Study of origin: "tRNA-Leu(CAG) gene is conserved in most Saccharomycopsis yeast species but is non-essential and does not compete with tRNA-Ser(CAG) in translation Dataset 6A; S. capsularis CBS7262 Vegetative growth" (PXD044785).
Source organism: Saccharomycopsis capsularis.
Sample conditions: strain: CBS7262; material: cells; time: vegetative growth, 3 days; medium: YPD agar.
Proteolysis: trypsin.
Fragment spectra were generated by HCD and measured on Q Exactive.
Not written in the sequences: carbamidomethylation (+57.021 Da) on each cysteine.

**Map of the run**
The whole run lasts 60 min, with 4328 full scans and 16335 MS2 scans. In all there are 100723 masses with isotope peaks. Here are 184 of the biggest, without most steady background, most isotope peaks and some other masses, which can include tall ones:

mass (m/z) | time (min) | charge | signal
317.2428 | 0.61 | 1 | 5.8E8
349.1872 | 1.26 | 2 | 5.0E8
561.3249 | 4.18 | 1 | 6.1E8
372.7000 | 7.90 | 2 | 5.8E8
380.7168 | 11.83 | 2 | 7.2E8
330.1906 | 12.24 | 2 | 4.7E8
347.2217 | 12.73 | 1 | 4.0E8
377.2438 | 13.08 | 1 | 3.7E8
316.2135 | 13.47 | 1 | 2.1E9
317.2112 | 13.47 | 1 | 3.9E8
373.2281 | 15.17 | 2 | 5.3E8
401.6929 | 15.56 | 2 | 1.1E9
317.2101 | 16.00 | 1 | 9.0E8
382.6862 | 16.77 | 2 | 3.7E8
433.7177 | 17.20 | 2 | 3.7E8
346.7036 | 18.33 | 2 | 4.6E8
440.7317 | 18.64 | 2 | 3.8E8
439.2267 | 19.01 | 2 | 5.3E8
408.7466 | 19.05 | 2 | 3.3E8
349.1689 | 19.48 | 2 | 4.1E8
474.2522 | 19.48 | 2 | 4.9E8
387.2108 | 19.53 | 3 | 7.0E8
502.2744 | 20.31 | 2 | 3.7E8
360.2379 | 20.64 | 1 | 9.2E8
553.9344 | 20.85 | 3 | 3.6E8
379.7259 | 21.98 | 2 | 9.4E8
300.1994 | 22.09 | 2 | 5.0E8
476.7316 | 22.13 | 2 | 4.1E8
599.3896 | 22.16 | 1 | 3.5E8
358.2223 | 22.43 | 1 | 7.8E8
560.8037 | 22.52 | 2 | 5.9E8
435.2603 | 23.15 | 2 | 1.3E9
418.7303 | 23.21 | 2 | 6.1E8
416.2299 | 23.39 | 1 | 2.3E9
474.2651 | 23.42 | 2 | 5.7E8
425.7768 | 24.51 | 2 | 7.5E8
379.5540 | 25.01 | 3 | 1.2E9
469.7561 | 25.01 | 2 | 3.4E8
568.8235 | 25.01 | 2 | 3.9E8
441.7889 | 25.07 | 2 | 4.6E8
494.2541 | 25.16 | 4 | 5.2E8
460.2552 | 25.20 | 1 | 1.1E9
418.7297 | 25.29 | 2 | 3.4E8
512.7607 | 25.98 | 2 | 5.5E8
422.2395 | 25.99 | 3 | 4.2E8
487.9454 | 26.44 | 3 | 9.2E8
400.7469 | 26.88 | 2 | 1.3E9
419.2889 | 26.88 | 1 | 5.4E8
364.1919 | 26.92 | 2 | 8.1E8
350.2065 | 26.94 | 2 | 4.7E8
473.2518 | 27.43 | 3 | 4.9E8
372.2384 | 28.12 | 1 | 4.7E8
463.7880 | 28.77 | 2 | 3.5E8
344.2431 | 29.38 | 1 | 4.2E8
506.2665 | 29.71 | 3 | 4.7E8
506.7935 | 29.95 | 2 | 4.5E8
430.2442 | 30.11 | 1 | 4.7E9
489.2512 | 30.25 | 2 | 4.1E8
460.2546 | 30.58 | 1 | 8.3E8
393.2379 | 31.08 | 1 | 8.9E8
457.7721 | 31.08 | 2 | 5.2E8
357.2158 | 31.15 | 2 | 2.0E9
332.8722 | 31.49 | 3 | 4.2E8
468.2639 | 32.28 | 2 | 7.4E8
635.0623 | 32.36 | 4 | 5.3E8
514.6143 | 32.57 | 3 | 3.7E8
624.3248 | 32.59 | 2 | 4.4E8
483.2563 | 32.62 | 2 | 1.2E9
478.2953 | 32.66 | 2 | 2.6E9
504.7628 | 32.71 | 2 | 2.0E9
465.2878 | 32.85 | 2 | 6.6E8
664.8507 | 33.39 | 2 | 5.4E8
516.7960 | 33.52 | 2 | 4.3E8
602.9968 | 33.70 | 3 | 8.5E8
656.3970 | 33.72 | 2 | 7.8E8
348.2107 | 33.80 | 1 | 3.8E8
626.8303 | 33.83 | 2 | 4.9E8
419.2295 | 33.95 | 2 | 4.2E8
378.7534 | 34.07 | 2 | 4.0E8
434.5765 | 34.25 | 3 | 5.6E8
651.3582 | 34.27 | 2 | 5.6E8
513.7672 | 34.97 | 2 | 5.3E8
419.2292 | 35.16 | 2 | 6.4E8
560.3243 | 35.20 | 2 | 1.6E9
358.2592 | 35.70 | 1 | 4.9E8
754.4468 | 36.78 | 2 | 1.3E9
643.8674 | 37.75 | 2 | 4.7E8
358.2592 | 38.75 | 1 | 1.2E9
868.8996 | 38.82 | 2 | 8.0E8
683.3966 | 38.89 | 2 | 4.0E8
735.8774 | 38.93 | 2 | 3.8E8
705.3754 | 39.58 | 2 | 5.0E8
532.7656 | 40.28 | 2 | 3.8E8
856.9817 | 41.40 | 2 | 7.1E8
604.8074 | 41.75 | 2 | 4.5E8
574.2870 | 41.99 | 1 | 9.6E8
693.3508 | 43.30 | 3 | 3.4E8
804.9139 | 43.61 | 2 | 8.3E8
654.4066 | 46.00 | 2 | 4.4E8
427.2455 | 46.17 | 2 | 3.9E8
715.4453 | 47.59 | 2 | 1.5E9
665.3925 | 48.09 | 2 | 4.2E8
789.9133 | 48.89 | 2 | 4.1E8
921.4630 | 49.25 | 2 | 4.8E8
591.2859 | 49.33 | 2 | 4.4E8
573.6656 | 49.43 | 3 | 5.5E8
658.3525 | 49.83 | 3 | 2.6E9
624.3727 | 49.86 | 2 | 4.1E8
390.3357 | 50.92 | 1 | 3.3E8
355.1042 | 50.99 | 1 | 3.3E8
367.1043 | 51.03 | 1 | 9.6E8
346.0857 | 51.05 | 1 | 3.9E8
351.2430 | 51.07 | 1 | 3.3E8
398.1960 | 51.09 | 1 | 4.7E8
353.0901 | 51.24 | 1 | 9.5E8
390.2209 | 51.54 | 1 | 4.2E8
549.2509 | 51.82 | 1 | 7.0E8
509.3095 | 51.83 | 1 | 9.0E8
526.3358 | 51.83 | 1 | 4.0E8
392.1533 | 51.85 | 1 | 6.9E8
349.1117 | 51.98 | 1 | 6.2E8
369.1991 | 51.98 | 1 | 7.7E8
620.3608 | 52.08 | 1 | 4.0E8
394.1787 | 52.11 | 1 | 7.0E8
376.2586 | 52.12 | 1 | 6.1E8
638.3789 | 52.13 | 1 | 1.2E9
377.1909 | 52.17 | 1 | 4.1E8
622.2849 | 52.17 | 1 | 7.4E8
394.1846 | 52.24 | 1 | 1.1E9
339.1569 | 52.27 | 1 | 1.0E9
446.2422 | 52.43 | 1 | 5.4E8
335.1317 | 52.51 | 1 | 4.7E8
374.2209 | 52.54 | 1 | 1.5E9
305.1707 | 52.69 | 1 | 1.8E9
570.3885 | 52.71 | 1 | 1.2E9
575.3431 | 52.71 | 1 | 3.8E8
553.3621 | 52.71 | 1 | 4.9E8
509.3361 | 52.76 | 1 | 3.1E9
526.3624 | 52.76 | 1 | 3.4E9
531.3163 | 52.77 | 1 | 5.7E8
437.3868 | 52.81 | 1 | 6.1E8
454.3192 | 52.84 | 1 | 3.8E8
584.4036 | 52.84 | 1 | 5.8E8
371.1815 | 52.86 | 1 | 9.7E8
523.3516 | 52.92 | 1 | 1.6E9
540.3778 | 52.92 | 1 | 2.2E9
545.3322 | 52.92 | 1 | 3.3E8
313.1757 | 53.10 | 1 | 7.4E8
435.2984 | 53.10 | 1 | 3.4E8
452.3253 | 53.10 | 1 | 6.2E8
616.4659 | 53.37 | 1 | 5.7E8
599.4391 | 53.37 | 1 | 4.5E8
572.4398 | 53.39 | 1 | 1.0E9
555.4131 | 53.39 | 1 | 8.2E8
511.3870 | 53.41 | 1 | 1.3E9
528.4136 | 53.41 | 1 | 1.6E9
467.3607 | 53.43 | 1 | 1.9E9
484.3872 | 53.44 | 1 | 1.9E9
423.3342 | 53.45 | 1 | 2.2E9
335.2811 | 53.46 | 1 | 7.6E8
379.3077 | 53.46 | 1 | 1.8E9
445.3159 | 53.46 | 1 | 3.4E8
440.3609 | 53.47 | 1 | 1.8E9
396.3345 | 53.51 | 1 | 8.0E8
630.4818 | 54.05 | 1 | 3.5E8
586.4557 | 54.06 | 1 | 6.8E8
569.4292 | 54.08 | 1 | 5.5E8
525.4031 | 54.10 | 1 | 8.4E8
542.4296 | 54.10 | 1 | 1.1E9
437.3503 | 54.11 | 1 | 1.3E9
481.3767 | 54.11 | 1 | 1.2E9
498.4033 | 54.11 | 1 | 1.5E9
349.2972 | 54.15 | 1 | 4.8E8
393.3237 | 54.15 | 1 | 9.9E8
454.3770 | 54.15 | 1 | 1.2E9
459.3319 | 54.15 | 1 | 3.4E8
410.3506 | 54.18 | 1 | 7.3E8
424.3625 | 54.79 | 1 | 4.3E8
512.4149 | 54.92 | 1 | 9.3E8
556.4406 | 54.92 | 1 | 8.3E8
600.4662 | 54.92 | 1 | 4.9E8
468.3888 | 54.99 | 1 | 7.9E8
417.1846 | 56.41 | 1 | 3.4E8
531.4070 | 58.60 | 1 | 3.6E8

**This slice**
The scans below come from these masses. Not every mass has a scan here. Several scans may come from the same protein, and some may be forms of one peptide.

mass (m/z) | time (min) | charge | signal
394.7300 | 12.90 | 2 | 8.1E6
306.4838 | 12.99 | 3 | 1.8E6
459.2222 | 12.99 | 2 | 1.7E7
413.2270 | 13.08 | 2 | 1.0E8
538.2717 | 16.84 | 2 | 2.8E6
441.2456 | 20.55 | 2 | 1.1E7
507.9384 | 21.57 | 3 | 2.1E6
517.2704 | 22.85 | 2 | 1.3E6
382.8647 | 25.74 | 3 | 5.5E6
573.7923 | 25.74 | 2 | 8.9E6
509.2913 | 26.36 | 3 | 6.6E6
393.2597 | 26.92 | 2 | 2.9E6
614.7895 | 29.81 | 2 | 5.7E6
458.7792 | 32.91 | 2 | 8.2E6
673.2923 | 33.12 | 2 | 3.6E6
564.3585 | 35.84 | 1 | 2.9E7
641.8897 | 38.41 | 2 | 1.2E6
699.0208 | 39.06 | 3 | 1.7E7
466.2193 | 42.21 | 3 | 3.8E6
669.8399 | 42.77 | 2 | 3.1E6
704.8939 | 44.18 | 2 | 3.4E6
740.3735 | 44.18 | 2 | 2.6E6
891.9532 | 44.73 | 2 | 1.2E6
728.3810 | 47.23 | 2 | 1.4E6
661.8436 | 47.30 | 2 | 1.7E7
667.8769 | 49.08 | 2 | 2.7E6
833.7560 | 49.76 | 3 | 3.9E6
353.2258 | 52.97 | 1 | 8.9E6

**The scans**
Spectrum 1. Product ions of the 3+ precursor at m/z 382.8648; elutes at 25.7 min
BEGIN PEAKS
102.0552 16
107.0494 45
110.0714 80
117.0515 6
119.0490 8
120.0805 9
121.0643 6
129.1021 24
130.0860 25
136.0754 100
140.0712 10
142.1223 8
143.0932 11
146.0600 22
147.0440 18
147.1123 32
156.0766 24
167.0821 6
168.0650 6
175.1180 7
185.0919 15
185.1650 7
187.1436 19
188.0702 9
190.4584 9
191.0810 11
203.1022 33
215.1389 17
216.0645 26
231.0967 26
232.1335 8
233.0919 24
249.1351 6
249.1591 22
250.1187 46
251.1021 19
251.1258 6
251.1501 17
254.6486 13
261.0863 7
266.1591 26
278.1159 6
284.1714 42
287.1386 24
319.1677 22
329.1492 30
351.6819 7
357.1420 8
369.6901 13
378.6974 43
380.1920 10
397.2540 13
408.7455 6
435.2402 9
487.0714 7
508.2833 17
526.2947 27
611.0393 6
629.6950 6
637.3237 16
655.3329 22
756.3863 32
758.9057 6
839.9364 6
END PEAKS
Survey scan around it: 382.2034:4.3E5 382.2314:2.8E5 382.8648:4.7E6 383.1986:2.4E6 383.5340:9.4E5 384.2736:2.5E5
Peak identities:
102.0552  Imm-E
110.0714  Imm-H
129.1021  y1-H2O
130.0860  y1-NH3
136.0754  Imm-Y
147.1123  y1
187.1436  internal IT-CO
203.1022  internal TE-CO
215.1389  internal IT
231.0967  internal TE
250.1187  a2
251.1501  internal LH
254.6486  y4-H2O 2+
261.0863  b2-NH3
266.1591  y2-H2O
278.1159  b2
284.1714  y2
319.1677  y5-H2O 2+
369.6901  y6-H2O 2+
378.6974  y6 2+
380.1920  internal ELH
397.2540  y3
435.2402  y7 2+
508.2833  y4-H2O
526.2947  y4
637.3237  y5-H2O
655.3329  y5
756.3863  y6
Top hit: NYITEELHK
Est. probability: 0.99
Close rivals: nothing close
Protein: arginine--tRNA ligase (DASC09_018230, A0AAV5QK22, Saccharomycopsis crataegensis)

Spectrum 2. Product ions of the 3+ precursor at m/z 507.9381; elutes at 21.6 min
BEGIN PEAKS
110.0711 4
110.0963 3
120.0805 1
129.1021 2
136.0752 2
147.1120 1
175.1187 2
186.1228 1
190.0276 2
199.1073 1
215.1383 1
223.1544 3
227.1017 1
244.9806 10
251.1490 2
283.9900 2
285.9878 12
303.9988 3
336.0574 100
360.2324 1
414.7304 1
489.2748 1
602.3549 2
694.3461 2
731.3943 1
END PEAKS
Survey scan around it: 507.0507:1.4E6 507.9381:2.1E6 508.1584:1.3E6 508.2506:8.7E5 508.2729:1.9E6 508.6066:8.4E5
Peak identities:
110.0711  Imm-H
129.1021  y1-H2O
147.1120  y1
223.1544  a2
251.1490  b2
360.2324  y3
414.7304  y7 2+
489.2748  y4
602.3549  y5
694.3461  b6
731.3943  y6
Top hit: HITIDNPELEGRK
Est. probability: 0.90
Close rivals: nothing close
Protein: M-AAA protease subunit (DASC09_030380, A0AAV5QNH4, Saccharomycopsis crataegensis)

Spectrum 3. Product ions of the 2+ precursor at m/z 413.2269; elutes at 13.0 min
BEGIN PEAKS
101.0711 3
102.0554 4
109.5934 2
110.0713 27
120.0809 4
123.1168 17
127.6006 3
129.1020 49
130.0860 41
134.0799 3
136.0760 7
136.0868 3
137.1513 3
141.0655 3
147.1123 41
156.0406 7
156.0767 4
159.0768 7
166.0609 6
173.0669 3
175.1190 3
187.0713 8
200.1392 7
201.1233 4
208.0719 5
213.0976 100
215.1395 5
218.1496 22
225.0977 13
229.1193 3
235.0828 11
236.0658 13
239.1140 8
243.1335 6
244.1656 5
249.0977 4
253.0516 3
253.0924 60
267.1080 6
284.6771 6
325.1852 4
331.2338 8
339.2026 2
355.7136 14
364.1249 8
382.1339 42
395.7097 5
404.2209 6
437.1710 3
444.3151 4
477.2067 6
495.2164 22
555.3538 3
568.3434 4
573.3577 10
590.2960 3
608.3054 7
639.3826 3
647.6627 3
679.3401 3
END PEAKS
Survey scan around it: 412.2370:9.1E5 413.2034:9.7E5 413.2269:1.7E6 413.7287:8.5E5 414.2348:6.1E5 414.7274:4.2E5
Peak identities:
102.0554  Imm-E
110.0713  Imm-H
129.1020  y1-H2O
130.0860  y1-NH3
147.1123  y1
200.1392  y2-H2O
201.1233  y2-NH3
215.1395  internal EI-CO
218.1496  y2
225.0977  a2
235.0828  b2-H2O
239.1140  internal HE-CO
243.1335  internal EI
249.0977  internal HE-H2O
253.0924  b2
267.1080  internal HE
331.2338  y3
355.7136  y6 2+
364.1249  b3-H2O
382.1339  b3
404.2209  p-H2O 2+
444.3151  y4
477.2067  b4-H2O
495.2164  b4
555.3538  y5-H2O
573.3577  y5
590.2960  b5-H2O
608.3054  b5
679.3401  b6
Top hit: DHEILAK
Est. probability: 0.99
Close rivals: nothing close
Protein: Hsp10 protein (DASC09_005420, A0AAV5QEZ1, Saccharomycopsis crataegensis)

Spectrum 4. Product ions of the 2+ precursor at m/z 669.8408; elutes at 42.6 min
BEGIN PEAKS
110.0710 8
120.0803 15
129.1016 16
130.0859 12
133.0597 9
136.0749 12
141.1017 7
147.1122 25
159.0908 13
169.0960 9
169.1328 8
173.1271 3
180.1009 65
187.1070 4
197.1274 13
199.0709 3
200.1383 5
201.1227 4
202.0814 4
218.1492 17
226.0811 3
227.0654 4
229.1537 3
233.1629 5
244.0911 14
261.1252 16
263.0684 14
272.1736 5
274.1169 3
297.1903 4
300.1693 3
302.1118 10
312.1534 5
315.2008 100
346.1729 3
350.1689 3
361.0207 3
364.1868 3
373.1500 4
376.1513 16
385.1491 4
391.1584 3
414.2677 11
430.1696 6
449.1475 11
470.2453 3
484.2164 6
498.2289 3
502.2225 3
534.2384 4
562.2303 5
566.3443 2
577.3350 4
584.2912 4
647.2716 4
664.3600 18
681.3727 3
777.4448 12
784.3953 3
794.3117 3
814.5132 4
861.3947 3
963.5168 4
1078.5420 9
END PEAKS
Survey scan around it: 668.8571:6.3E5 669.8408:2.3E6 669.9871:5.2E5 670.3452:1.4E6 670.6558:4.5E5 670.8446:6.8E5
Peak identities:
129.1016  y1-H2O
130.0859  y1-NH3
136.0749  Imm-Y
141.1017  internal PA-CO
147.1122  y1
159.0908  Imm-W
169.0960  internal PA
197.1274  b2-CH4SO
200.1383  y2-H2O
201.1227  y2-NH3
218.1492  y2
261.1252  b2
263.0684  internal M[Oxidation]D
272.1736  internal WL-CO
274.1169  internal DW-CO
297.1903  y3-H2O
300.1693  internal WL
302.1118  internal DW
312.1534  b3-CH4SO
315.2008  y3
346.1729  internal LSY-H2O
350.1689  internal SYV
364.1868  internal LSY
376.1513  b3
414.2677  y4
449.1475  internal M[Oxidation]DW
498.2289  b4-CH4SO
534.2384  a4
562.2303  b4
577.3350  y5
664.3600  y6
777.4448  y7
963.5168  y8
1078.5420  y9
Top hit: IM[Oxidation]DWLSYVPAK
Est. probability: 0.99
Close rivals: nothing close
Protein: Acetyl-CoA carboxylase (DASC09_011690, A0AAV5QGQ6, Saccharomycopsis crataegensis)

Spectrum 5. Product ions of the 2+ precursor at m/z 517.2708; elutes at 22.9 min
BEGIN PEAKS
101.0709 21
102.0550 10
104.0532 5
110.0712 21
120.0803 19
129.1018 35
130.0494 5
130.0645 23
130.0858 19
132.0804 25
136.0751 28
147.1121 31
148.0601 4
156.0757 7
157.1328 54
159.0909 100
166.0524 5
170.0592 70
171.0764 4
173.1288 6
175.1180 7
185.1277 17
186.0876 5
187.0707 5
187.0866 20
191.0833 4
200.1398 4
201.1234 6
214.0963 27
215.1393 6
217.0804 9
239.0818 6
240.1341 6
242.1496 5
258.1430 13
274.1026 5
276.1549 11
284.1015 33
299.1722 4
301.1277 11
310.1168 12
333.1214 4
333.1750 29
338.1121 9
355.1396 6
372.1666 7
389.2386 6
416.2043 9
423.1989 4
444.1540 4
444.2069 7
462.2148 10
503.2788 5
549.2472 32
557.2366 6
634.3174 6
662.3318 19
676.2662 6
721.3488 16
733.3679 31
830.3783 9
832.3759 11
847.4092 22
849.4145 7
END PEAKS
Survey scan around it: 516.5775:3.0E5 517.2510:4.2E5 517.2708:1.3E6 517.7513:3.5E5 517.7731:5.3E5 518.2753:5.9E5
Peak identities:
101.0709  Imm-Q
102.0550  Imm-E
104.0532  Imm-M
129.1018  y1-H2O
130.0858  y1-NH3
147.1121  y1
157.1328  a2
185.1277  b2
258.1430  y2-H2O
276.1549  y2
333.1214  internal SMN
389.2386  y3
416.2043  y7-H2O 2+
503.2788  y4
634.3174  y5
721.3488  y6
832.3759  y7-NH3
849.4145  y7
Top hit: ALQSMNLEK
Est. probability: 0.98
Close rivals: nothing close
Protein: Did2 protein (DASC09_014410, A0AAV5QHE4, Saccharomycopsis crataegensis)

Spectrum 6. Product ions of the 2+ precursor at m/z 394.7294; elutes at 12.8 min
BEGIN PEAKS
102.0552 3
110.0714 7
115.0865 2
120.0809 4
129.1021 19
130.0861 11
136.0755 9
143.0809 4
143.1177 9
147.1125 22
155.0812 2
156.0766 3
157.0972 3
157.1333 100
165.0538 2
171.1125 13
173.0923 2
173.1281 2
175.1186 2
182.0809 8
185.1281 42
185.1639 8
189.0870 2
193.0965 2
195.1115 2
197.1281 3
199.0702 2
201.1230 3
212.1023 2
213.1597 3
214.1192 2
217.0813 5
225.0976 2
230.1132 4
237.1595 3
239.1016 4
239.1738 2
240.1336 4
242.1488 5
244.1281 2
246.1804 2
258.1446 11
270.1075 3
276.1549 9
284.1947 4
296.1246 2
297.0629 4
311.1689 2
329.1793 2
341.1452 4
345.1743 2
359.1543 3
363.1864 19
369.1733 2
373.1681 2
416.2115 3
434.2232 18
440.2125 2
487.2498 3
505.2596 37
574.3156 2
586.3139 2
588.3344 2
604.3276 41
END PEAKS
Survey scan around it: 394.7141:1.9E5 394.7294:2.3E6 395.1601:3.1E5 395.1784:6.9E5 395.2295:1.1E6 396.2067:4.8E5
Peak identities:
102.0552  Imm-E
115.0865  internal AA-CO
129.1021  y1-H2O
130.0861  y1-NH3
143.0809  internal AA
143.1177  internal VA-CO
147.1125  y1
157.1333  a2
171.1125  internal VA
185.1281  b2
185.1639  internal LV-CO
189.0870  internal SE-CO
199.0702  internal SE-H2O
212.1023  internal AAS-H2O
213.1597  internal LV
217.0813  internal SE
230.1132  internal AAS
242.1488  internal VAA
244.1281  y5-H2O 2+
258.1446  y2-H2O
276.1549  y2
284.1947  b3
329.1793  internal VAAS
345.1743  y3-H2O
359.1543  internal AASE
363.1864  y3
416.2115  y4-H2O
434.2232  y4
487.2498  y5-H2O
505.2596  y5
586.3139  y6-H2O
604.3276  y6
Top hit: ALVAASEK
Est. probability: 0.99
Close rivals: nothing close
Protein: Ssz1 protein (DASC09_049550, A0AAV5QRT9, Saccharomycopsis crataegensis)

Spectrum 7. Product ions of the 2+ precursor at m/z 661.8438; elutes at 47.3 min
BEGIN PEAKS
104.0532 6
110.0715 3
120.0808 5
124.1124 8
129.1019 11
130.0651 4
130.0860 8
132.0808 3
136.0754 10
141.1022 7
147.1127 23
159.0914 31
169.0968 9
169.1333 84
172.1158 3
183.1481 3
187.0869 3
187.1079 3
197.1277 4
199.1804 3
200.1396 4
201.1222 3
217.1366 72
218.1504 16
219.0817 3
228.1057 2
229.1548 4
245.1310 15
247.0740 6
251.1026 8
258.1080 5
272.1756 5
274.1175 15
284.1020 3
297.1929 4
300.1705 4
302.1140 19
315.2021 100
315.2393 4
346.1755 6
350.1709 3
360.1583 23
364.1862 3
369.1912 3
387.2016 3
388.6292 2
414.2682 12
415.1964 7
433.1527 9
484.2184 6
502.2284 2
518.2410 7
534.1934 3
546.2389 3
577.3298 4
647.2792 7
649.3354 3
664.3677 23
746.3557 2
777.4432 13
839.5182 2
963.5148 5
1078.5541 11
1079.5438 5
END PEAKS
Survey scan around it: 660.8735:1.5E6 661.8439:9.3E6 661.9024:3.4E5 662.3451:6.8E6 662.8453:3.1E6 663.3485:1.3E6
Compared with scan 4, this peptide measures about 15.99 Da lighter. The peaks in common include scan 4's y2, y3, y4, y5, y6, y7, y8 and y9. Moved by the same mass: that scan's b2 to 245.1310, b3 to 360.1583, b4 to 546.2389.
Peak identities:
104.0532  Imm-M
129.1019  y1-H2O
130.0860  y1-NH3
136.0754  Imm-Y
141.1022  internal PA-CO
147.1127  y1
159.0914  Imm-W
169.0968  internal PA
169.1333  internal VP-CO
197.1277  internal VP
200.1396  y2-H2O
201.1222  y2-NH3
217.1366  a2
218.1504  y2
245.1310  b2
247.0740  internal MD
251.1026  internal SY
272.1756  internal WL-CO
274.1175  internal DW-CO
297.1929  y3-H2O
300.1705  internal WL
302.1140  internal DW
315.2021  y3
346.1755  internal LSY-H2O
350.1709  internal SYV
360.1583  b3
364.1862  internal LSY
369.1912  internal WLS-H2O
387.2016  internal WLS
414.2682  y4
415.1964  internal DWL
433.1527  internal MDW
502.2284  internal DWLS
518.2410  a4
546.2389  b4
577.3298  y5
664.3677  y6
746.3557  b6
777.4432  y7
963.5148  y8
1078.5541  y9
Top hit: IMDWLSYVPAK
Est. probability: 0.99
Close rivals: nothing close
Protein: Acetyl-CoA carboxylase (DASC09_011690, A0AAV5QGQ6, Saccharomycopsis crataegensis)

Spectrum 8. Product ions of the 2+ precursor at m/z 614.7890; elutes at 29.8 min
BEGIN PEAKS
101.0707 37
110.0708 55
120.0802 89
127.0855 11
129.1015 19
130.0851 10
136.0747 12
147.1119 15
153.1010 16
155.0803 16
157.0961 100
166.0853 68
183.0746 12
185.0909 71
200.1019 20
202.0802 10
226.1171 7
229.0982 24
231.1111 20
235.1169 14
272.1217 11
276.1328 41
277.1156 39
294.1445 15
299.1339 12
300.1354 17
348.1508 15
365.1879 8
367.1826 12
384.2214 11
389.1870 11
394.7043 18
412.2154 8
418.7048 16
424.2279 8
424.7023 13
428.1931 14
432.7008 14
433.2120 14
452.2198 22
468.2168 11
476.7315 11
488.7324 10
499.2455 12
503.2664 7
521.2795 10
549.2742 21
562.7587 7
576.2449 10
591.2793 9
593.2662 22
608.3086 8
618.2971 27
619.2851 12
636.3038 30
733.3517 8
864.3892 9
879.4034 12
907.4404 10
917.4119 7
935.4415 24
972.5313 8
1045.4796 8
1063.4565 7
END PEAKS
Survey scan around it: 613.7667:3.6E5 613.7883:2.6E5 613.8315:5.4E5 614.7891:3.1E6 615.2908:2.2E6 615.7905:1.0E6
Peak identities:
101.0707  Imm-Q
110.0708  Imm-H
120.0802  Imm-F
157.0961  a2
166.0853  y1
185.0909  b2
200.1019  internal AQ
202.0802  internal SN
229.0982  internal PM
235.1169  internal HP
272.1217  b3
276.1328  y2-H2O
277.1156  y2-NH3
294.1445  y2
299.1339  internal PSN
300.1354  internal PMA
348.1508  y3-NH3
365.1879  y3
367.1826  b7 2+
412.2154  internal PSNL
428.1931  internal PMAQ
432.7008  b8 2+
452.2198  internal SNLH
468.2168  b9 2+
499.2455  b5
549.2742  internal PSNLH
562.7587  y10-NH3 2+
576.2449  y5-NH3
593.2662  y5
608.3086  a6
618.2971  b6-H2O
619.2851  b6-NH3
636.3038  b6
733.3517  b7
864.3892  b8
907.4404  a9
917.4119  b9-H2O
935.4415  b9
1045.4796  b10-H2O
Top hit: SPSNLHPMAQF
Est. probability: 0.99
Close rivals: nothing close
Protein: Citrate synthase (DASC09_048470, A0AAV5QSZ0, Saccharomycopsis crataegensis)

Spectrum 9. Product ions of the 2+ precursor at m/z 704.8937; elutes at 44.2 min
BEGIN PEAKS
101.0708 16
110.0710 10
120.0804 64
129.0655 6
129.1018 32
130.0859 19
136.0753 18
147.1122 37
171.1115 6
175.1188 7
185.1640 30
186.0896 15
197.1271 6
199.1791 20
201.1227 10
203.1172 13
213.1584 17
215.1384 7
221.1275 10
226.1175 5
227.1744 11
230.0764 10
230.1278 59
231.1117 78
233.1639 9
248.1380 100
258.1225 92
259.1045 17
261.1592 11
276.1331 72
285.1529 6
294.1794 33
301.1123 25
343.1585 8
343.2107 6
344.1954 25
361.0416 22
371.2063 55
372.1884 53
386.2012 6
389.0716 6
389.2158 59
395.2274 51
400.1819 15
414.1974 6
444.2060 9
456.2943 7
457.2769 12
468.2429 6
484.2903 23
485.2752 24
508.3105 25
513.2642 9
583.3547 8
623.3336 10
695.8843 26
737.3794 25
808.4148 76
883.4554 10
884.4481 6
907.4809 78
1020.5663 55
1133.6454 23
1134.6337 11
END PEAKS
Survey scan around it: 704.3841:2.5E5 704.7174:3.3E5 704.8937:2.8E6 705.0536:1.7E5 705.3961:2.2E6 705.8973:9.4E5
Peak identities:
101.0708  a1
120.0804  Imm-F
129.1018  y1-H2O
130.0859  y1-NH3
147.1122  y1
171.1115  internal VA
185.1640  internal IV-CO
197.1271  internal IT-H2O
199.1791  internal II-CO
213.1584  internal IV
215.1384  internal IT
227.1744  internal II
230.0764  internal ND
233.1639  internal FI-CO
248.1380  a2
258.1225  b2-H2O
259.1045  b2-NH3
261.1592  internal FI
276.1331  b2
285.1529  internal VAN
294.1794  y2
301.1123  internal AND
343.1585  internal NDI
371.2063  b3-H2O
372.1884  b3-NH3
389.2158  b3
395.2274  y3
400.1819  internal VAND
414.1974  internal ANDI
444.2060  internal NDIT
484.2903  b4-H2O
485.2752  b4-NH3
508.3105  y4
583.3547  b5-H2O
623.3336  y5
695.8843  p-H2O 2+
737.3794  y6
808.4148  y7
883.4554  b8-H2O
884.4481  b8-NH3
907.4809  y8
1020.5663  y9
1133.6454  y10
Top hit: QFIIVANDITFK
Est. probability: 0.99
Close rivals: nothing close
Protein: Acetyl-CoA carboxylase (DASC09_011690, A0AAV5QGQ6, Saccharomycopsis crataegensis)

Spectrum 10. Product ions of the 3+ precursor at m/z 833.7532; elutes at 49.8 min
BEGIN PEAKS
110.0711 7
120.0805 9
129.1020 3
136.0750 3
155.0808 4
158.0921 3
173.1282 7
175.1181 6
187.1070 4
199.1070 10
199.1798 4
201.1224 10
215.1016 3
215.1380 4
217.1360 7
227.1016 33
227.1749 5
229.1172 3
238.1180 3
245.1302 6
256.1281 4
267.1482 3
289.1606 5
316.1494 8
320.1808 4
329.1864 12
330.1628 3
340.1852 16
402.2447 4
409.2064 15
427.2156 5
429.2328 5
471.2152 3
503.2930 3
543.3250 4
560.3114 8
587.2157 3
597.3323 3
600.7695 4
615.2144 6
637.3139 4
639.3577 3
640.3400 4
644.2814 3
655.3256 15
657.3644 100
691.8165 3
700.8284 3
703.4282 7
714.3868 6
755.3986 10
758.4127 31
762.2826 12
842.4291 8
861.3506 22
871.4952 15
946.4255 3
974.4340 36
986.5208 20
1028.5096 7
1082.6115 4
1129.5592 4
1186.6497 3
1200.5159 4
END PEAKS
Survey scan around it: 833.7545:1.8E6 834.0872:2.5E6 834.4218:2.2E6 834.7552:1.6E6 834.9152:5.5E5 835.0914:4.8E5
Peak identities:
110.0711  Imm-H
155.0808  internal PG
158.0921  y1-NH3
175.1181  y1
199.1070  internal TP
201.1224  internal DL-CO
215.1380  internal LT
227.1016  internal PE
229.1172  internal DL
238.1180  internal TPG-H2O
256.1281  internal TPG
289.1606  y3
320.1808  y7-H2O 2+
329.1864  y7 2+
330.1628  internal DLT
340.1852  internal PEL
402.2447  y4
427.2156  internal DLTP
503.2930  y5
560.3114  y6
615.2144  b5
639.3577  y7-H2O
640.3400  y7-NH3
657.3644  y7
758.4127  y8
871.4952  y9
986.5208  y10
Top hit: SETCHLVVPELNMDLTPGTLGGR via the M+3 peak
Est. probability: 0.85
Close rivals: nothing close
Protein: Zinc finger-containing protein (DASC09_015550, A0AAV5QIB5, Saccharomycopsis crataegensis)

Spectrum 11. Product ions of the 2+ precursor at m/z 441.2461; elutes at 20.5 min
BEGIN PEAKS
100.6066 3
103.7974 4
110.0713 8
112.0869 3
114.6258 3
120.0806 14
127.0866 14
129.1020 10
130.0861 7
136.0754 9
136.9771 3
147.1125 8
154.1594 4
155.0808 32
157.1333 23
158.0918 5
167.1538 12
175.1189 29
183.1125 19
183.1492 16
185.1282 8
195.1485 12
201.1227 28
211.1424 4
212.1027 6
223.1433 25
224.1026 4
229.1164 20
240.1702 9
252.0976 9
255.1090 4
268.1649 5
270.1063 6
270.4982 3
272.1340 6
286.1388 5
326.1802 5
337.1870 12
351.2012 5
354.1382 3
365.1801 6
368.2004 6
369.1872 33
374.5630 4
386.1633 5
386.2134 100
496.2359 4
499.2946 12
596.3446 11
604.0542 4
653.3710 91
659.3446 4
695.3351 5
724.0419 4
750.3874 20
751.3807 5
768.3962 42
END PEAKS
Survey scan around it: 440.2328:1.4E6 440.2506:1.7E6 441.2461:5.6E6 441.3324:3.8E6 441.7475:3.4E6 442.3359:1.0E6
Peak identities:
112.0869  Imm-R-NH3
127.0866  internal GP-CO
155.0808  internal GP
158.0918  y1-NH3
175.1189  y1
183.1492  internal PI-CO
201.1227  a2
211.1424  internal PI
212.1027  internal PN
229.1164  b2
268.1649  internal GPI
270.1063  internal DGP
272.1340  y2-NH3
286.1388  b3
365.1801  b4-H2O
368.2004  y3-H2O
369.1872  y3-NH3
386.2134  y3
499.2946  y4
596.3446  y5
653.3710  y6
750.3874  y7-H2O
751.3807  y7-NH3
768.3962  y7
Top hit: IDGPIPNR
Est. probability: 0.99
Close rivals: nothing close
Protein: Acetyl-CoA carboxylase (DASC09_011690, A0AAV5QGQ6, Saccharomycopsis crataegensis)

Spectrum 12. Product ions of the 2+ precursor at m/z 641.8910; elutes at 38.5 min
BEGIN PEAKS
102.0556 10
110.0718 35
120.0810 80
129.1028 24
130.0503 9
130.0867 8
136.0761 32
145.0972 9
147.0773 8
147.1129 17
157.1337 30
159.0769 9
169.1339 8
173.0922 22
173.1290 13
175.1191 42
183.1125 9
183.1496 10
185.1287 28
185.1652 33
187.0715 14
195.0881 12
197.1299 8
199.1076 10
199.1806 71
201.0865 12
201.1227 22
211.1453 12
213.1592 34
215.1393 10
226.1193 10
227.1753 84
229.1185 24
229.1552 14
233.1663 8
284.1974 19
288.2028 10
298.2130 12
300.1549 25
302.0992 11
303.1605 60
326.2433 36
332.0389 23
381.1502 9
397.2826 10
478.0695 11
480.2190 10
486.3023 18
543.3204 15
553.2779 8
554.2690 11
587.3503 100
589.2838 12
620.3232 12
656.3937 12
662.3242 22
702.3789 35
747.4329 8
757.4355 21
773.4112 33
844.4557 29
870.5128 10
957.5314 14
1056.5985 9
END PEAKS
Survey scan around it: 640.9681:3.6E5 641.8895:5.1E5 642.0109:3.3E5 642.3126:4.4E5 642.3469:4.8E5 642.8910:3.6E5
Peak identities:
175.1191  y1
199.1806  a2
227.1753  b2
284.1974  internal VLA
288.2028  y2
300.1549  internal TPT
326.2433  b3
397.2826  internal IVLA
486.3023  y4
587.3503  y5
702.3789  y6
773.4112  y7
844.4557  y8
957.5314  y9
1056.5985  y10
Top hit: LIVLAAN[Deamidated]TPTLR
Est. probability: 0.99
Close rivals: nothing close
Protein: Ribosomal 60S subunit protein L30 (DASC09_031660, A0AAV5QMI7, Saccharomycopsis crataegensis)

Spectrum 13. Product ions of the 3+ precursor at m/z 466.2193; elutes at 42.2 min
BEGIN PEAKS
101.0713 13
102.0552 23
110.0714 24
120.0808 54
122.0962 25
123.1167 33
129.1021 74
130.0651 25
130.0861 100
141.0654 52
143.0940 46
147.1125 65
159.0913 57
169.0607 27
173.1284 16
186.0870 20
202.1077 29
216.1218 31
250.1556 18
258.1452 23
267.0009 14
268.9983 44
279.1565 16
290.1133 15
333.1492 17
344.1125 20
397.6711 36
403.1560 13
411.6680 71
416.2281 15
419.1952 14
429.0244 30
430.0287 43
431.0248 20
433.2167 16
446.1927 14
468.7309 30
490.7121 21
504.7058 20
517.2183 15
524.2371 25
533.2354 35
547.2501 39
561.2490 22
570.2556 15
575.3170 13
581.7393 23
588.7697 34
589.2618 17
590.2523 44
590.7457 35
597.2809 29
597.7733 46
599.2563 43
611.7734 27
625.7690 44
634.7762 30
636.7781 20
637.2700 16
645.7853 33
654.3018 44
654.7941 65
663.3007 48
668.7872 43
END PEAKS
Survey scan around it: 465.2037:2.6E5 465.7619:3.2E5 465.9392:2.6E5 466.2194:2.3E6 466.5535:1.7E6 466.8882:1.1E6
Peak identities:
101.0713  Imm-Q
102.0552  Imm-E
129.1021  y1-H2O
130.0861  y1-NH3
147.1125  y1
159.0913  Imm-W
169.0607  b2-NH3
186.0870  b2
258.1452  y2-H2O
279.1565  y4-H2O 2+
575.3170  y4
597.2809  y9-H2O 2+
597.7733  y9-NH3 2+
654.3018  y10-H2O 2+
654.7941  y10-NH3 2+
663.3007  y10 2+
Top hit: ANQEVLEWLEK plus a calcium ion in place of two protons (+37.947 Da), site not determined
Est. probability: 0.40
Close rivals: nothing close
Protein: Citrate synthase (DASC09_048470, A0AAV5QSZ0, Saccharomycopsis crataegensis), if the peptide is right

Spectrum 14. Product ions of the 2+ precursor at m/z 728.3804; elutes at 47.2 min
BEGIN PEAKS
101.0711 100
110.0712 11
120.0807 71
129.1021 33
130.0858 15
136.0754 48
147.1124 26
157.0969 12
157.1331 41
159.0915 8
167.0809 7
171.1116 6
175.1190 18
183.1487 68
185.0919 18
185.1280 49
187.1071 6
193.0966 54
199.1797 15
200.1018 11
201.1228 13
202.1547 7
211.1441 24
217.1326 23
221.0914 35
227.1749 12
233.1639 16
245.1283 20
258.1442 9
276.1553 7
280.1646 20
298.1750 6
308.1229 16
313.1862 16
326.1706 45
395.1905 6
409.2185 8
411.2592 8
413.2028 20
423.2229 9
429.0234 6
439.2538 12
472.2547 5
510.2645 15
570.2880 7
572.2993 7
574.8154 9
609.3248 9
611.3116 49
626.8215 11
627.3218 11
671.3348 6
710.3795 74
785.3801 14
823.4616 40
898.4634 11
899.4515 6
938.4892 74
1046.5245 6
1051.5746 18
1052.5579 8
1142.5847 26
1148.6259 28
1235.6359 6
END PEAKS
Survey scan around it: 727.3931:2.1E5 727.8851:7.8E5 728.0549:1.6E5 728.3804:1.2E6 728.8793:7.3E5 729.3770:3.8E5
Peak identities:
120.0807  Imm-F
136.0754  Imm-Y
157.0969  internal SP-CO
167.0809  internal SP-H2O
175.1190  y1
183.1487  internal PI-CO
185.0919  internal SP
193.0966  a2
201.1228  internal VT
211.1441  internal PI
221.0914  b2
280.1646  internal SPI-H2O
298.1750  internal SPI
308.1229  b3
326.1706  internal PID
409.2185  y3
413.2028  internal SPID
439.2538  internal PIDI
510.2645  y4
574.8154  y10 2+
609.3248  y11-H2O 2+
611.3116  y5
710.3795  y6
823.4616  y7
938.4892  y8
1051.5746  y9
1148.6259  y10
Top hit: GYSPIDIVTTSFR
Est. probability: 0.99
Close rivals: nothing close
Protein: Replication factor C subunit 4 (DASC09_040890, A0AAV5QQR7, Saccharomycopsis crataegensis)

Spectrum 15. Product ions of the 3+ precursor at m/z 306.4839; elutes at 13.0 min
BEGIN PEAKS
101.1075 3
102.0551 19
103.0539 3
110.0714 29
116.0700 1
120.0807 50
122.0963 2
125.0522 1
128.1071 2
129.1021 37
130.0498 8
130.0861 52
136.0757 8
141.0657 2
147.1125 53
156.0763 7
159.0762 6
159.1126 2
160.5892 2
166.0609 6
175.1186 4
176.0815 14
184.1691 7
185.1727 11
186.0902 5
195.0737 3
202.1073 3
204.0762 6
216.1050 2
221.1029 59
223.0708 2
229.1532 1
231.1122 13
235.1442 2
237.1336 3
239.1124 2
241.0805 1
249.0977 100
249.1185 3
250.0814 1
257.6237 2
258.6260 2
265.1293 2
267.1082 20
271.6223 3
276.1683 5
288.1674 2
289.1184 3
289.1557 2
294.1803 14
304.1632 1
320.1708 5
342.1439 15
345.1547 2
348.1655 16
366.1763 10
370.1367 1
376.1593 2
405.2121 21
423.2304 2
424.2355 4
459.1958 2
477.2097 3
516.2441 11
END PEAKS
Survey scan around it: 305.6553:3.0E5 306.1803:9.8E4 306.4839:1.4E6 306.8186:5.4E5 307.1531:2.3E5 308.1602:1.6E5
Peak identities:
101.1075  Imm-K
102.0551  a1
110.0714  Imm-H
120.0807  Imm-F
125.0522  b2-H2O 2+
129.1021  y1-H2O
130.0861  y1-NH3
147.1125  y1
237.1336  internal HV
239.1124  a2
249.0977  b2-H2O
267.1082  b2
276.1683  y2-H2O
294.1803  y2
348.1655  b3-H2O
366.1763  b3
405.2121  y3-H2O
477.2097  b4-H2O
Top hit: EHVEEFK
Est. probability: 0.95
Close rivals: nothing close
Protein: UTP--glucose-1-phosphate uridylyltransferase (DASC09_060970, A0AAV5QXC7, Saccharomycopsis crataegensis)

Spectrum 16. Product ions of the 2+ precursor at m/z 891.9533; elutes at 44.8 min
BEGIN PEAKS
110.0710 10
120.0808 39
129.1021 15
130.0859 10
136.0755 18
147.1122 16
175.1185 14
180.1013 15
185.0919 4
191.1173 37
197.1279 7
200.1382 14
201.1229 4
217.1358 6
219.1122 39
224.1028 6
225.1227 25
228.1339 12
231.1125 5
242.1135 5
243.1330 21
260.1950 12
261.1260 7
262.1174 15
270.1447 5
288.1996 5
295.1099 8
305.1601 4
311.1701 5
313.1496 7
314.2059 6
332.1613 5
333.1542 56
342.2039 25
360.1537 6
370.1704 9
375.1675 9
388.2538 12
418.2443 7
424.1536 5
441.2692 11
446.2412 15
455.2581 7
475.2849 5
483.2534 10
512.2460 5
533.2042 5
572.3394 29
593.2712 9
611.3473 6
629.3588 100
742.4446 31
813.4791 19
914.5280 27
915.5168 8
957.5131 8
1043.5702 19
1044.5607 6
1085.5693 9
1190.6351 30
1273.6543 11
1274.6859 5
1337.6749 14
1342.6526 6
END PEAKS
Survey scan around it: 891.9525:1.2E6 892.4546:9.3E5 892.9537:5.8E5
Peak identities:
120.0808  Imm-F
129.1021  y1-H2O
130.0859  y1-NH3
147.1122  y1
185.0919  internal PS
191.1173  a2
200.1382  internal NL-CO
219.1122  b2
224.1028  internal GPS-H2O
228.1339  internal NL
242.1135  internal GPS
260.1950  y2
261.1260  internal LM[Oxidation]
262.1174  internal FN
295.1099  internal M[Oxidation]F
305.1601  a3
313.1496  internal PSGA
314.2059  y3-NH3
333.1542  b3
375.1675  internal NLM[Oxidation]
388.2538  y4
418.2443  a4
424.1536  internal M[Oxidation]FE
446.2412  b4
475.2849  y5
572.3394  y6
593.2712  b5
611.3473  y7-H2O
629.3588  y7
742.4446  y8
813.4791  y9
914.5280  y10
1043.5702  y11
1190.6351  y12
1337.6749  y13
Top hit: AFNLM[Oxidation]FETAIGPSGALK
Est. probability: 0.99
Close rivals: nothing close
Protein: glycine--tRNA ligase (DASC09_035270, A0AAV5QNU7, Saccharomycopsis crataegensis)

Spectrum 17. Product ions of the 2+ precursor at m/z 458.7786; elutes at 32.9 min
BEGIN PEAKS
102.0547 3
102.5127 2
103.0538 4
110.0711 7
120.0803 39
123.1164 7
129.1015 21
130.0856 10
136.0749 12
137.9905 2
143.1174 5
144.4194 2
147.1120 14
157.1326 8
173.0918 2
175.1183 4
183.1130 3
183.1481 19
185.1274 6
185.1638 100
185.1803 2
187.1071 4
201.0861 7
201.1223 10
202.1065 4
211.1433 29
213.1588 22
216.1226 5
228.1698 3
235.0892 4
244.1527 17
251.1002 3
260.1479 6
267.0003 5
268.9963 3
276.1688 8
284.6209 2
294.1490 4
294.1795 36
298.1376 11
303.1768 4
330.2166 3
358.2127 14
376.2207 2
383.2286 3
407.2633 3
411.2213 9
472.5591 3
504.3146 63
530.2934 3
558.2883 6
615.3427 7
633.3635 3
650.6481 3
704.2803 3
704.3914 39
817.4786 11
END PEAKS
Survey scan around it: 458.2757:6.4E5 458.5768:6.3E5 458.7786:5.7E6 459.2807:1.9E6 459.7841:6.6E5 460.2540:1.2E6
Peak identities:
102.0547  Imm-E
120.0803  Imm-F
129.1015  y1-H2O
130.0856  y1-NH3
147.1120  y1
157.1326  internal LA-CO
173.0918  internal AE-CO
183.1481  internal PL-CO
185.1274  internal LA
185.1638  a2
201.0861  internal AE
211.1433  internal PL
213.1588  b2
276.1688  y2-H2O
294.1795  y2
298.1376  internal AEP
358.2127  internal PLF
407.2633  y3
411.2213  internal LAEP
504.3146  y4
615.3427  y5-H2O
633.3635  y5
704.3914  y6
817.4786  y7
Top hit: VLAEPLFK
Est. probability: 0.99
Close rivals: nothing close
Protein: Pse1 protein (DASC09_008250, A0AAV5QGH8, Saccharomycopsis crataegensis)

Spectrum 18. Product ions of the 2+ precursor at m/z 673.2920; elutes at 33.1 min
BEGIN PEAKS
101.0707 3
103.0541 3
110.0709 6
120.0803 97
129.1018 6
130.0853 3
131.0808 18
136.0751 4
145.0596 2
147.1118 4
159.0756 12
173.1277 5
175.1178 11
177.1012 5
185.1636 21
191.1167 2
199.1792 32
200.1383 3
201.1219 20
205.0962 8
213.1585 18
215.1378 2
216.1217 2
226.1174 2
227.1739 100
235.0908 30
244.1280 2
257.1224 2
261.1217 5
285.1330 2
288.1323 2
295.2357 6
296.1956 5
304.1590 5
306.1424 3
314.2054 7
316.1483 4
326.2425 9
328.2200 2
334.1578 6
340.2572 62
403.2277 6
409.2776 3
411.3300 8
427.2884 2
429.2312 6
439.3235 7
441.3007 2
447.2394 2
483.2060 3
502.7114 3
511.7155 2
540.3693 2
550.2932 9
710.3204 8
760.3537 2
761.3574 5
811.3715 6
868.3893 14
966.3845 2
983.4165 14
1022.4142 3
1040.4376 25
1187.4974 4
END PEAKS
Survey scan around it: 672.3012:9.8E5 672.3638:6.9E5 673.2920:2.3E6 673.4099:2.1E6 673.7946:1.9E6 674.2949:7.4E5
Peak identities:
120.0803  Imm-F
131.0808  a2
159.0756  b2
175.1178  y1
288.1323  b3-H2O
304.1590  y2
306.1424  b3
403.2277  y3
483.2060  y8-H2O 2+
511.7155  y9-H2O 2+
550.2932  y4
710.3204  y5
811.3715  y6
868.3893  y7
966.3845  y8-NH3
983.4165  y8
1040.4376  y9
1187.4974  y10
Top hit: SAFGN[Deamidated]GTCFVER
Est. probability: 0.99
Close rivals: nothing close
Protein: Pyruvate carboxylase (DASC09_051060, A0AAV5QSU1, Saccharomycopsis crataegensis)

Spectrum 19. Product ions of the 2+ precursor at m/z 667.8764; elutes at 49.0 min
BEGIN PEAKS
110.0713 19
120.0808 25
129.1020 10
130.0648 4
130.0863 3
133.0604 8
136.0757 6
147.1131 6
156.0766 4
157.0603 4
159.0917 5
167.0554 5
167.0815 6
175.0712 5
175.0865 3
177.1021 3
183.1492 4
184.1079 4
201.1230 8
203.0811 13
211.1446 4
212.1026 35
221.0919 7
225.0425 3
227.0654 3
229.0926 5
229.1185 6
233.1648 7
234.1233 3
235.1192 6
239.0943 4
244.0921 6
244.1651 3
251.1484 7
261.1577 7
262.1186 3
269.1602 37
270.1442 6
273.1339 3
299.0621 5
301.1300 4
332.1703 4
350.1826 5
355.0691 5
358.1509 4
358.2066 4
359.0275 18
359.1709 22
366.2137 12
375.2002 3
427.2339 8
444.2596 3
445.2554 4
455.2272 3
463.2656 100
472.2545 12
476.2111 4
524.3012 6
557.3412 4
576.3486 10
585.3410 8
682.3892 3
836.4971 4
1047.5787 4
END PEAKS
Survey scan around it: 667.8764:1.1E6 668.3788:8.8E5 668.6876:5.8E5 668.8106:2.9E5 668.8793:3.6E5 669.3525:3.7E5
Peak identities:
110.0713  Imm-H
120.0808  Imm-F
157.0603  b2-H2O
175.0712  b2
183.1492  internal IP-CO
184.1079  internal PN-CO
201.1230  internal SI
211.1446  internal IP
212.1026  internal PN
233.1648  internal FL-CO
234.1233  internal NF-CO
235.1192  internal PH
251.1484  y2-H2O
261.1577  internal FL
262.1186  internal NF
269.1602  y2
270.1442  b3-H2O
332.1703  internal PPH
359.1709  internal PNF
366.2137  y3
375.2002  internal NFL
445.2554  y4-H2O
463.2656  y4
472.2545  internal IPNF
524.3012  y9 2+
576.3486  y5
585.3410  internal PNFLL
682.3892  internal PNFLLP
836.4971  y7
Top hit: SSIPNFLLPPHL
Est. probability: 0.99
Close rivals: nothing close
Protein: Multifunctional methyltransferase subunit trm112 (DASC09_022000, A0AAV5QK54, Saccharomycopsis crataegensis)

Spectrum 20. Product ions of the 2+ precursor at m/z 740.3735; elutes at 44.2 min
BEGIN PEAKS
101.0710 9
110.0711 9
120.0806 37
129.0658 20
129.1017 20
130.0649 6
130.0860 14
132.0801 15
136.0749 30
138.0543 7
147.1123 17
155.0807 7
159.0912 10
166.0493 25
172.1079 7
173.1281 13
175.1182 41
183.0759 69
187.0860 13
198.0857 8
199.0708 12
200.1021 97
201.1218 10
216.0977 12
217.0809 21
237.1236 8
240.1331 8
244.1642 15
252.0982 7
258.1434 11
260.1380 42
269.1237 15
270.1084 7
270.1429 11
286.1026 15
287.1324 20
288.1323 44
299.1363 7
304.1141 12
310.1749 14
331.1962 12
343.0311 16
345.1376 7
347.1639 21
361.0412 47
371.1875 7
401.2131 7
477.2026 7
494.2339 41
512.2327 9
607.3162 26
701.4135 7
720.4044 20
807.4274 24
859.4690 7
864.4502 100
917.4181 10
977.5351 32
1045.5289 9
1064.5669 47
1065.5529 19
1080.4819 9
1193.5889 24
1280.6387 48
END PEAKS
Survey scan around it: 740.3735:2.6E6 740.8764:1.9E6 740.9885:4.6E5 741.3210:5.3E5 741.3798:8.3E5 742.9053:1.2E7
Peak identities:
101.0710  Imm-Q
120.0806  Imm-F
172.1079  a2
173.1281  internal SL-CO
175.1182  y1
183.0759  b2-NH3
198.0857  internal QS-H2O
199.0708  internal SE-H2O
200.1021  b2
201.1218  internal SL
216.0977  internal QS
217.0809  internal SE
240.1331  internal SLG-H2O
258.1434  internal SLG
269.1237  b3-H2O
270.1084  b3-NH3
286.1026  internal SES-H2O
287.1324  b3
304.1141  internal SES
345.1376  internal QSE
347.1639  y3
477.2026  y4-NH3
494.2339  y4
607.3162  y5
720.4044  y6
807.4274  y7
864.4502  y8
977.5351  y9
1064.5669  y10
1280.6387  y12
Top hit: AQSESLGSIIFGDR
Est. probability: 0.99
Close rivals: nothing close
Protein: Transmembrane 9 superfamily member (DASC09_058080, A0AAV5QUQ5, Saccharomycopsis crataegensis)

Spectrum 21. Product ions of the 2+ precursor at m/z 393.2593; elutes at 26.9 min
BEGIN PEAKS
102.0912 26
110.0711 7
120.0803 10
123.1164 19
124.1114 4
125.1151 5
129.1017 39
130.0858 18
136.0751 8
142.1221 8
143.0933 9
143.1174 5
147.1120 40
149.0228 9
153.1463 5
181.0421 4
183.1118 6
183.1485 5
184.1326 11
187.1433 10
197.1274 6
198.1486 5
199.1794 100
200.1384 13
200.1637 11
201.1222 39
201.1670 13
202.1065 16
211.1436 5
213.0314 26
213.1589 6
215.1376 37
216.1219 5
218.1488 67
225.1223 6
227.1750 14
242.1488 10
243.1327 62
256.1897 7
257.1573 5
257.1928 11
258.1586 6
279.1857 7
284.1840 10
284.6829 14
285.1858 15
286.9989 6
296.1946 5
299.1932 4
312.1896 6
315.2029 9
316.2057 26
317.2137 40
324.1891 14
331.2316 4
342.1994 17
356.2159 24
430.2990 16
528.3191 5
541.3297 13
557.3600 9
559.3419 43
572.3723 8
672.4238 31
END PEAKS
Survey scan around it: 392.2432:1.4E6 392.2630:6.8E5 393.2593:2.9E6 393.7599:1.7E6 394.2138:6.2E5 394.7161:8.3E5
Peak identities:
129.1017  y1-H2O
130.0858  y1-NH3
147.1120  y1
199.1794  a2
200.1384  y2-H2O
201.1222  y2-NH3
213.1589  internal LV
215.1376  internal IE-CO
218.1488  y2
225.1223  internal IE-H2O
227.1750  b2
243.1327  internal IE
317.2137  y3
324.1891  internal ELV-H2O
342.1994  internal ELV
356.2159  b3
430.2990  y4
541.3297  y5-H2O
559.3419  y5
672.4238  y6
Top hit: IIELVAK
Est. probability: 0.99
Close rivals: nothing close
Protein: Myosin 2 (DASC09_027530, A0AAV5QMN5, Saccharomycopsis crataegensis)

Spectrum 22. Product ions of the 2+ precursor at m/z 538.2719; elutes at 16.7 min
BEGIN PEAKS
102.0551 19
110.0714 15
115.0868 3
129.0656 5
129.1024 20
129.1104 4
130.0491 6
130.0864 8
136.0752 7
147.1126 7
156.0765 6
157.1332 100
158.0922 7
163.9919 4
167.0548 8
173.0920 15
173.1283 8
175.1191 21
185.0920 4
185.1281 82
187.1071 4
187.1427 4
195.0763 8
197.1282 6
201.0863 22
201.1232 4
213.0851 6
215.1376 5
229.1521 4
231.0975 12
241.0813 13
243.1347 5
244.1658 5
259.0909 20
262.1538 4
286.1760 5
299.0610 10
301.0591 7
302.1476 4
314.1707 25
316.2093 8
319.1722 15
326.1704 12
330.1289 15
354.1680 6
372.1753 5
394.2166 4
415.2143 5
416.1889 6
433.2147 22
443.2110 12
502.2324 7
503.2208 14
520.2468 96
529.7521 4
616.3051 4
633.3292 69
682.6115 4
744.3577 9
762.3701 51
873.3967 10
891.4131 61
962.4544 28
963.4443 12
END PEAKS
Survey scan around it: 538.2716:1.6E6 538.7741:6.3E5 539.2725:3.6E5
Peak identities:
102.0551  Imm-E
129.1024  y1-H2O
130.0864  y1-NH3
147.1126  y1
157.1332  a2
173.0920  internal AE-CO
185.1281  b2
201.0863  internal AE
231.0975  internal EE-CO
241.0813  internal EE-H2O
259.0909  internal EE
286.1760  a3
314.1707  b3
330.1289  internal AEE
443.2110  b4
529.7521  p-NH3 2+
616.3051  y5-NH3
633.3292  y5
744.3577  y6-H2O
762.3701  y6
873.3967  y7-H2O
891.4131  y7
962.4544  y8
Top hit: IAEEKQDDK
Est. probability: 0.90
Close rivals: nothing close
Protein: Wings apart-like protein C-terminal domain-containing protein (DASC09_012960, A0AAV5QH23, Saccharomycopsis crataegensis)

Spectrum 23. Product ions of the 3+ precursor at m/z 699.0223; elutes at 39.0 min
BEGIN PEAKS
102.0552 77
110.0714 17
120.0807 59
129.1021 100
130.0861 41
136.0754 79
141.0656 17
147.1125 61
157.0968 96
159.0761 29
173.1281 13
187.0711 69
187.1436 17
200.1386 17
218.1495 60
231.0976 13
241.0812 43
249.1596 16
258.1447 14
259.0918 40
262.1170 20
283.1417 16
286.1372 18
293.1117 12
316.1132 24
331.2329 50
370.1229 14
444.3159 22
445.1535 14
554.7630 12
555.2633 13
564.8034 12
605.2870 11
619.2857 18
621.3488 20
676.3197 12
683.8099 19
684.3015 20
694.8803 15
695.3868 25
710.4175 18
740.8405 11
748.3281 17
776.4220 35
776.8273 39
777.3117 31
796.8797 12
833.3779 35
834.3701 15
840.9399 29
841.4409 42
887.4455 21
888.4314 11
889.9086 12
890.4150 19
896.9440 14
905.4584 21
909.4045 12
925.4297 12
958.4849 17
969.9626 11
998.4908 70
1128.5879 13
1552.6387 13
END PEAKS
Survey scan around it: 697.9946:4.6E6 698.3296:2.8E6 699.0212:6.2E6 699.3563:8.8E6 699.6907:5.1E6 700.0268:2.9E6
Peak identities: no ion series assigned
Top hit: none found

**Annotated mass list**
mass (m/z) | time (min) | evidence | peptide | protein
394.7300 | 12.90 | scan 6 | ALVAASEK | Ssz1 protein (A0AAV5QRT9)
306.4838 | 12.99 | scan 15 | EHVEEFK | UTP--glucose-1-phosphate uridylyltransferase (A0AAV5QXC7)
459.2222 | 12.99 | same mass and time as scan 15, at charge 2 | EHVEEFK | UTP--glucose-1-phosphate uridylyltransferase (A0AAV5QXC7)
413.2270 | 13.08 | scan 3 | DHEILAK | Hsp10 protein (A0AAV5QEZ1)
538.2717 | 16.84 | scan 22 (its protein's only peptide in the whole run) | IAEEKQDDK | Wings apart-like protein C-terminal domain-containing protein (A0AAV5QH23) (rests on one peptide)
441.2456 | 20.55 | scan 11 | IDGPIPNR | Acetyl-CoA carboxylase (A0AAV5QGQ6)
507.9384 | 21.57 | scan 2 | HITIDNPELEGRK | M-AAA protease subunit (A0AAV5QNH4)
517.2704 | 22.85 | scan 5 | ALQSMNLEK | Did2 protein (A0AAV5QHE4)
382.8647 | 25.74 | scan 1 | NYITEELHK | arginine--tRNA ligase (A0AAV5QK22)
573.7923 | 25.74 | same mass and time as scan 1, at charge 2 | NYITEELHK | arginine--tRNA ligase (A0AAV5QK22)
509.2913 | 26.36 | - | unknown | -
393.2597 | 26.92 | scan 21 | IIELVAK | Myosin 2 (A0AAV5QMN5)
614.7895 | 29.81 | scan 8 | SPSNLHPMAQF | Citrate synthase (A0AAV5QSZ0)
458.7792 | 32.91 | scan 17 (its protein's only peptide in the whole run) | VLAEPLFK | Pse1 protein (A0AAV5QGH8) (rests on one peptide)
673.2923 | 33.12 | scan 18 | SAFGN[Deamidated]GTCFVER | Pyruvate carboxylase (A0AAV5QSU1)
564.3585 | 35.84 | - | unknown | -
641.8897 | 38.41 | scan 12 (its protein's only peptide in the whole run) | LIVLAAN[Deamidated]TPTLR | Ribosomal 60S subunit protein L30 (A0AAV5QMI7) (rests on one peptide)
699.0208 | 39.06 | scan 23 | unknown | -
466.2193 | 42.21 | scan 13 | ANQEVLEWLEK, carrying a calcium ion in place of two protons (+37.947 Da) at an undetermined site (only a guess) | Citrate synthase (A0AAV5QSZ0), if the peptide is right
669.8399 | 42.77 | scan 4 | IM[Oxidation]DWLSYVPAK | Acetyl-CoA carboxylase (A0AAV5QGQ6)
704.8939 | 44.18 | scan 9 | QFIIVANDITFK | Acetyl-CoA carboxylase (A0AAV5QGQ6)
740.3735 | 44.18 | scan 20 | AQSESLGSIIFGDR | Transmembrane 9 superfamily member (A0AAV5QUQ5)
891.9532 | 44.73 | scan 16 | AFNLM[Oxidation]FETAIGPSGALK | glycine--tRNA ligase (A0AAV5QNU7)
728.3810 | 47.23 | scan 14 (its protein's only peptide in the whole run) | GYSPIDIVTTSFR | Replication factor C subunit 4 (A0AAV5QQR7) (rests on one peptide)
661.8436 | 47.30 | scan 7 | IMDWLSYVPAK | Acetyl-CoA carboxylase (A0AAV5QGQ6)
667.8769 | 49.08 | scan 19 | SSIPNFLLPPHL | Multifunctional methyltransferase subunit trm112 (A0AAV5QK54)
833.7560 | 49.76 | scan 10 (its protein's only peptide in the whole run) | SETCHLVVPELNMDLTPGTLGGR via the M+3 peak | Zinc finger-containing protein (A0AAV5QIB5) (rests on one peptide)
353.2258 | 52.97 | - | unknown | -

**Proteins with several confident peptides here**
- Scans 4, 7, 9 and 11: 3 peptides of Acetyl-CoA carboxylase (DASC09_011690, A0AAV5QGQ6, Saccharomycopsis crataegensis). These scans cover residues 1197-1204, 1577-1588 and 1796-1806 of its 2227 residues.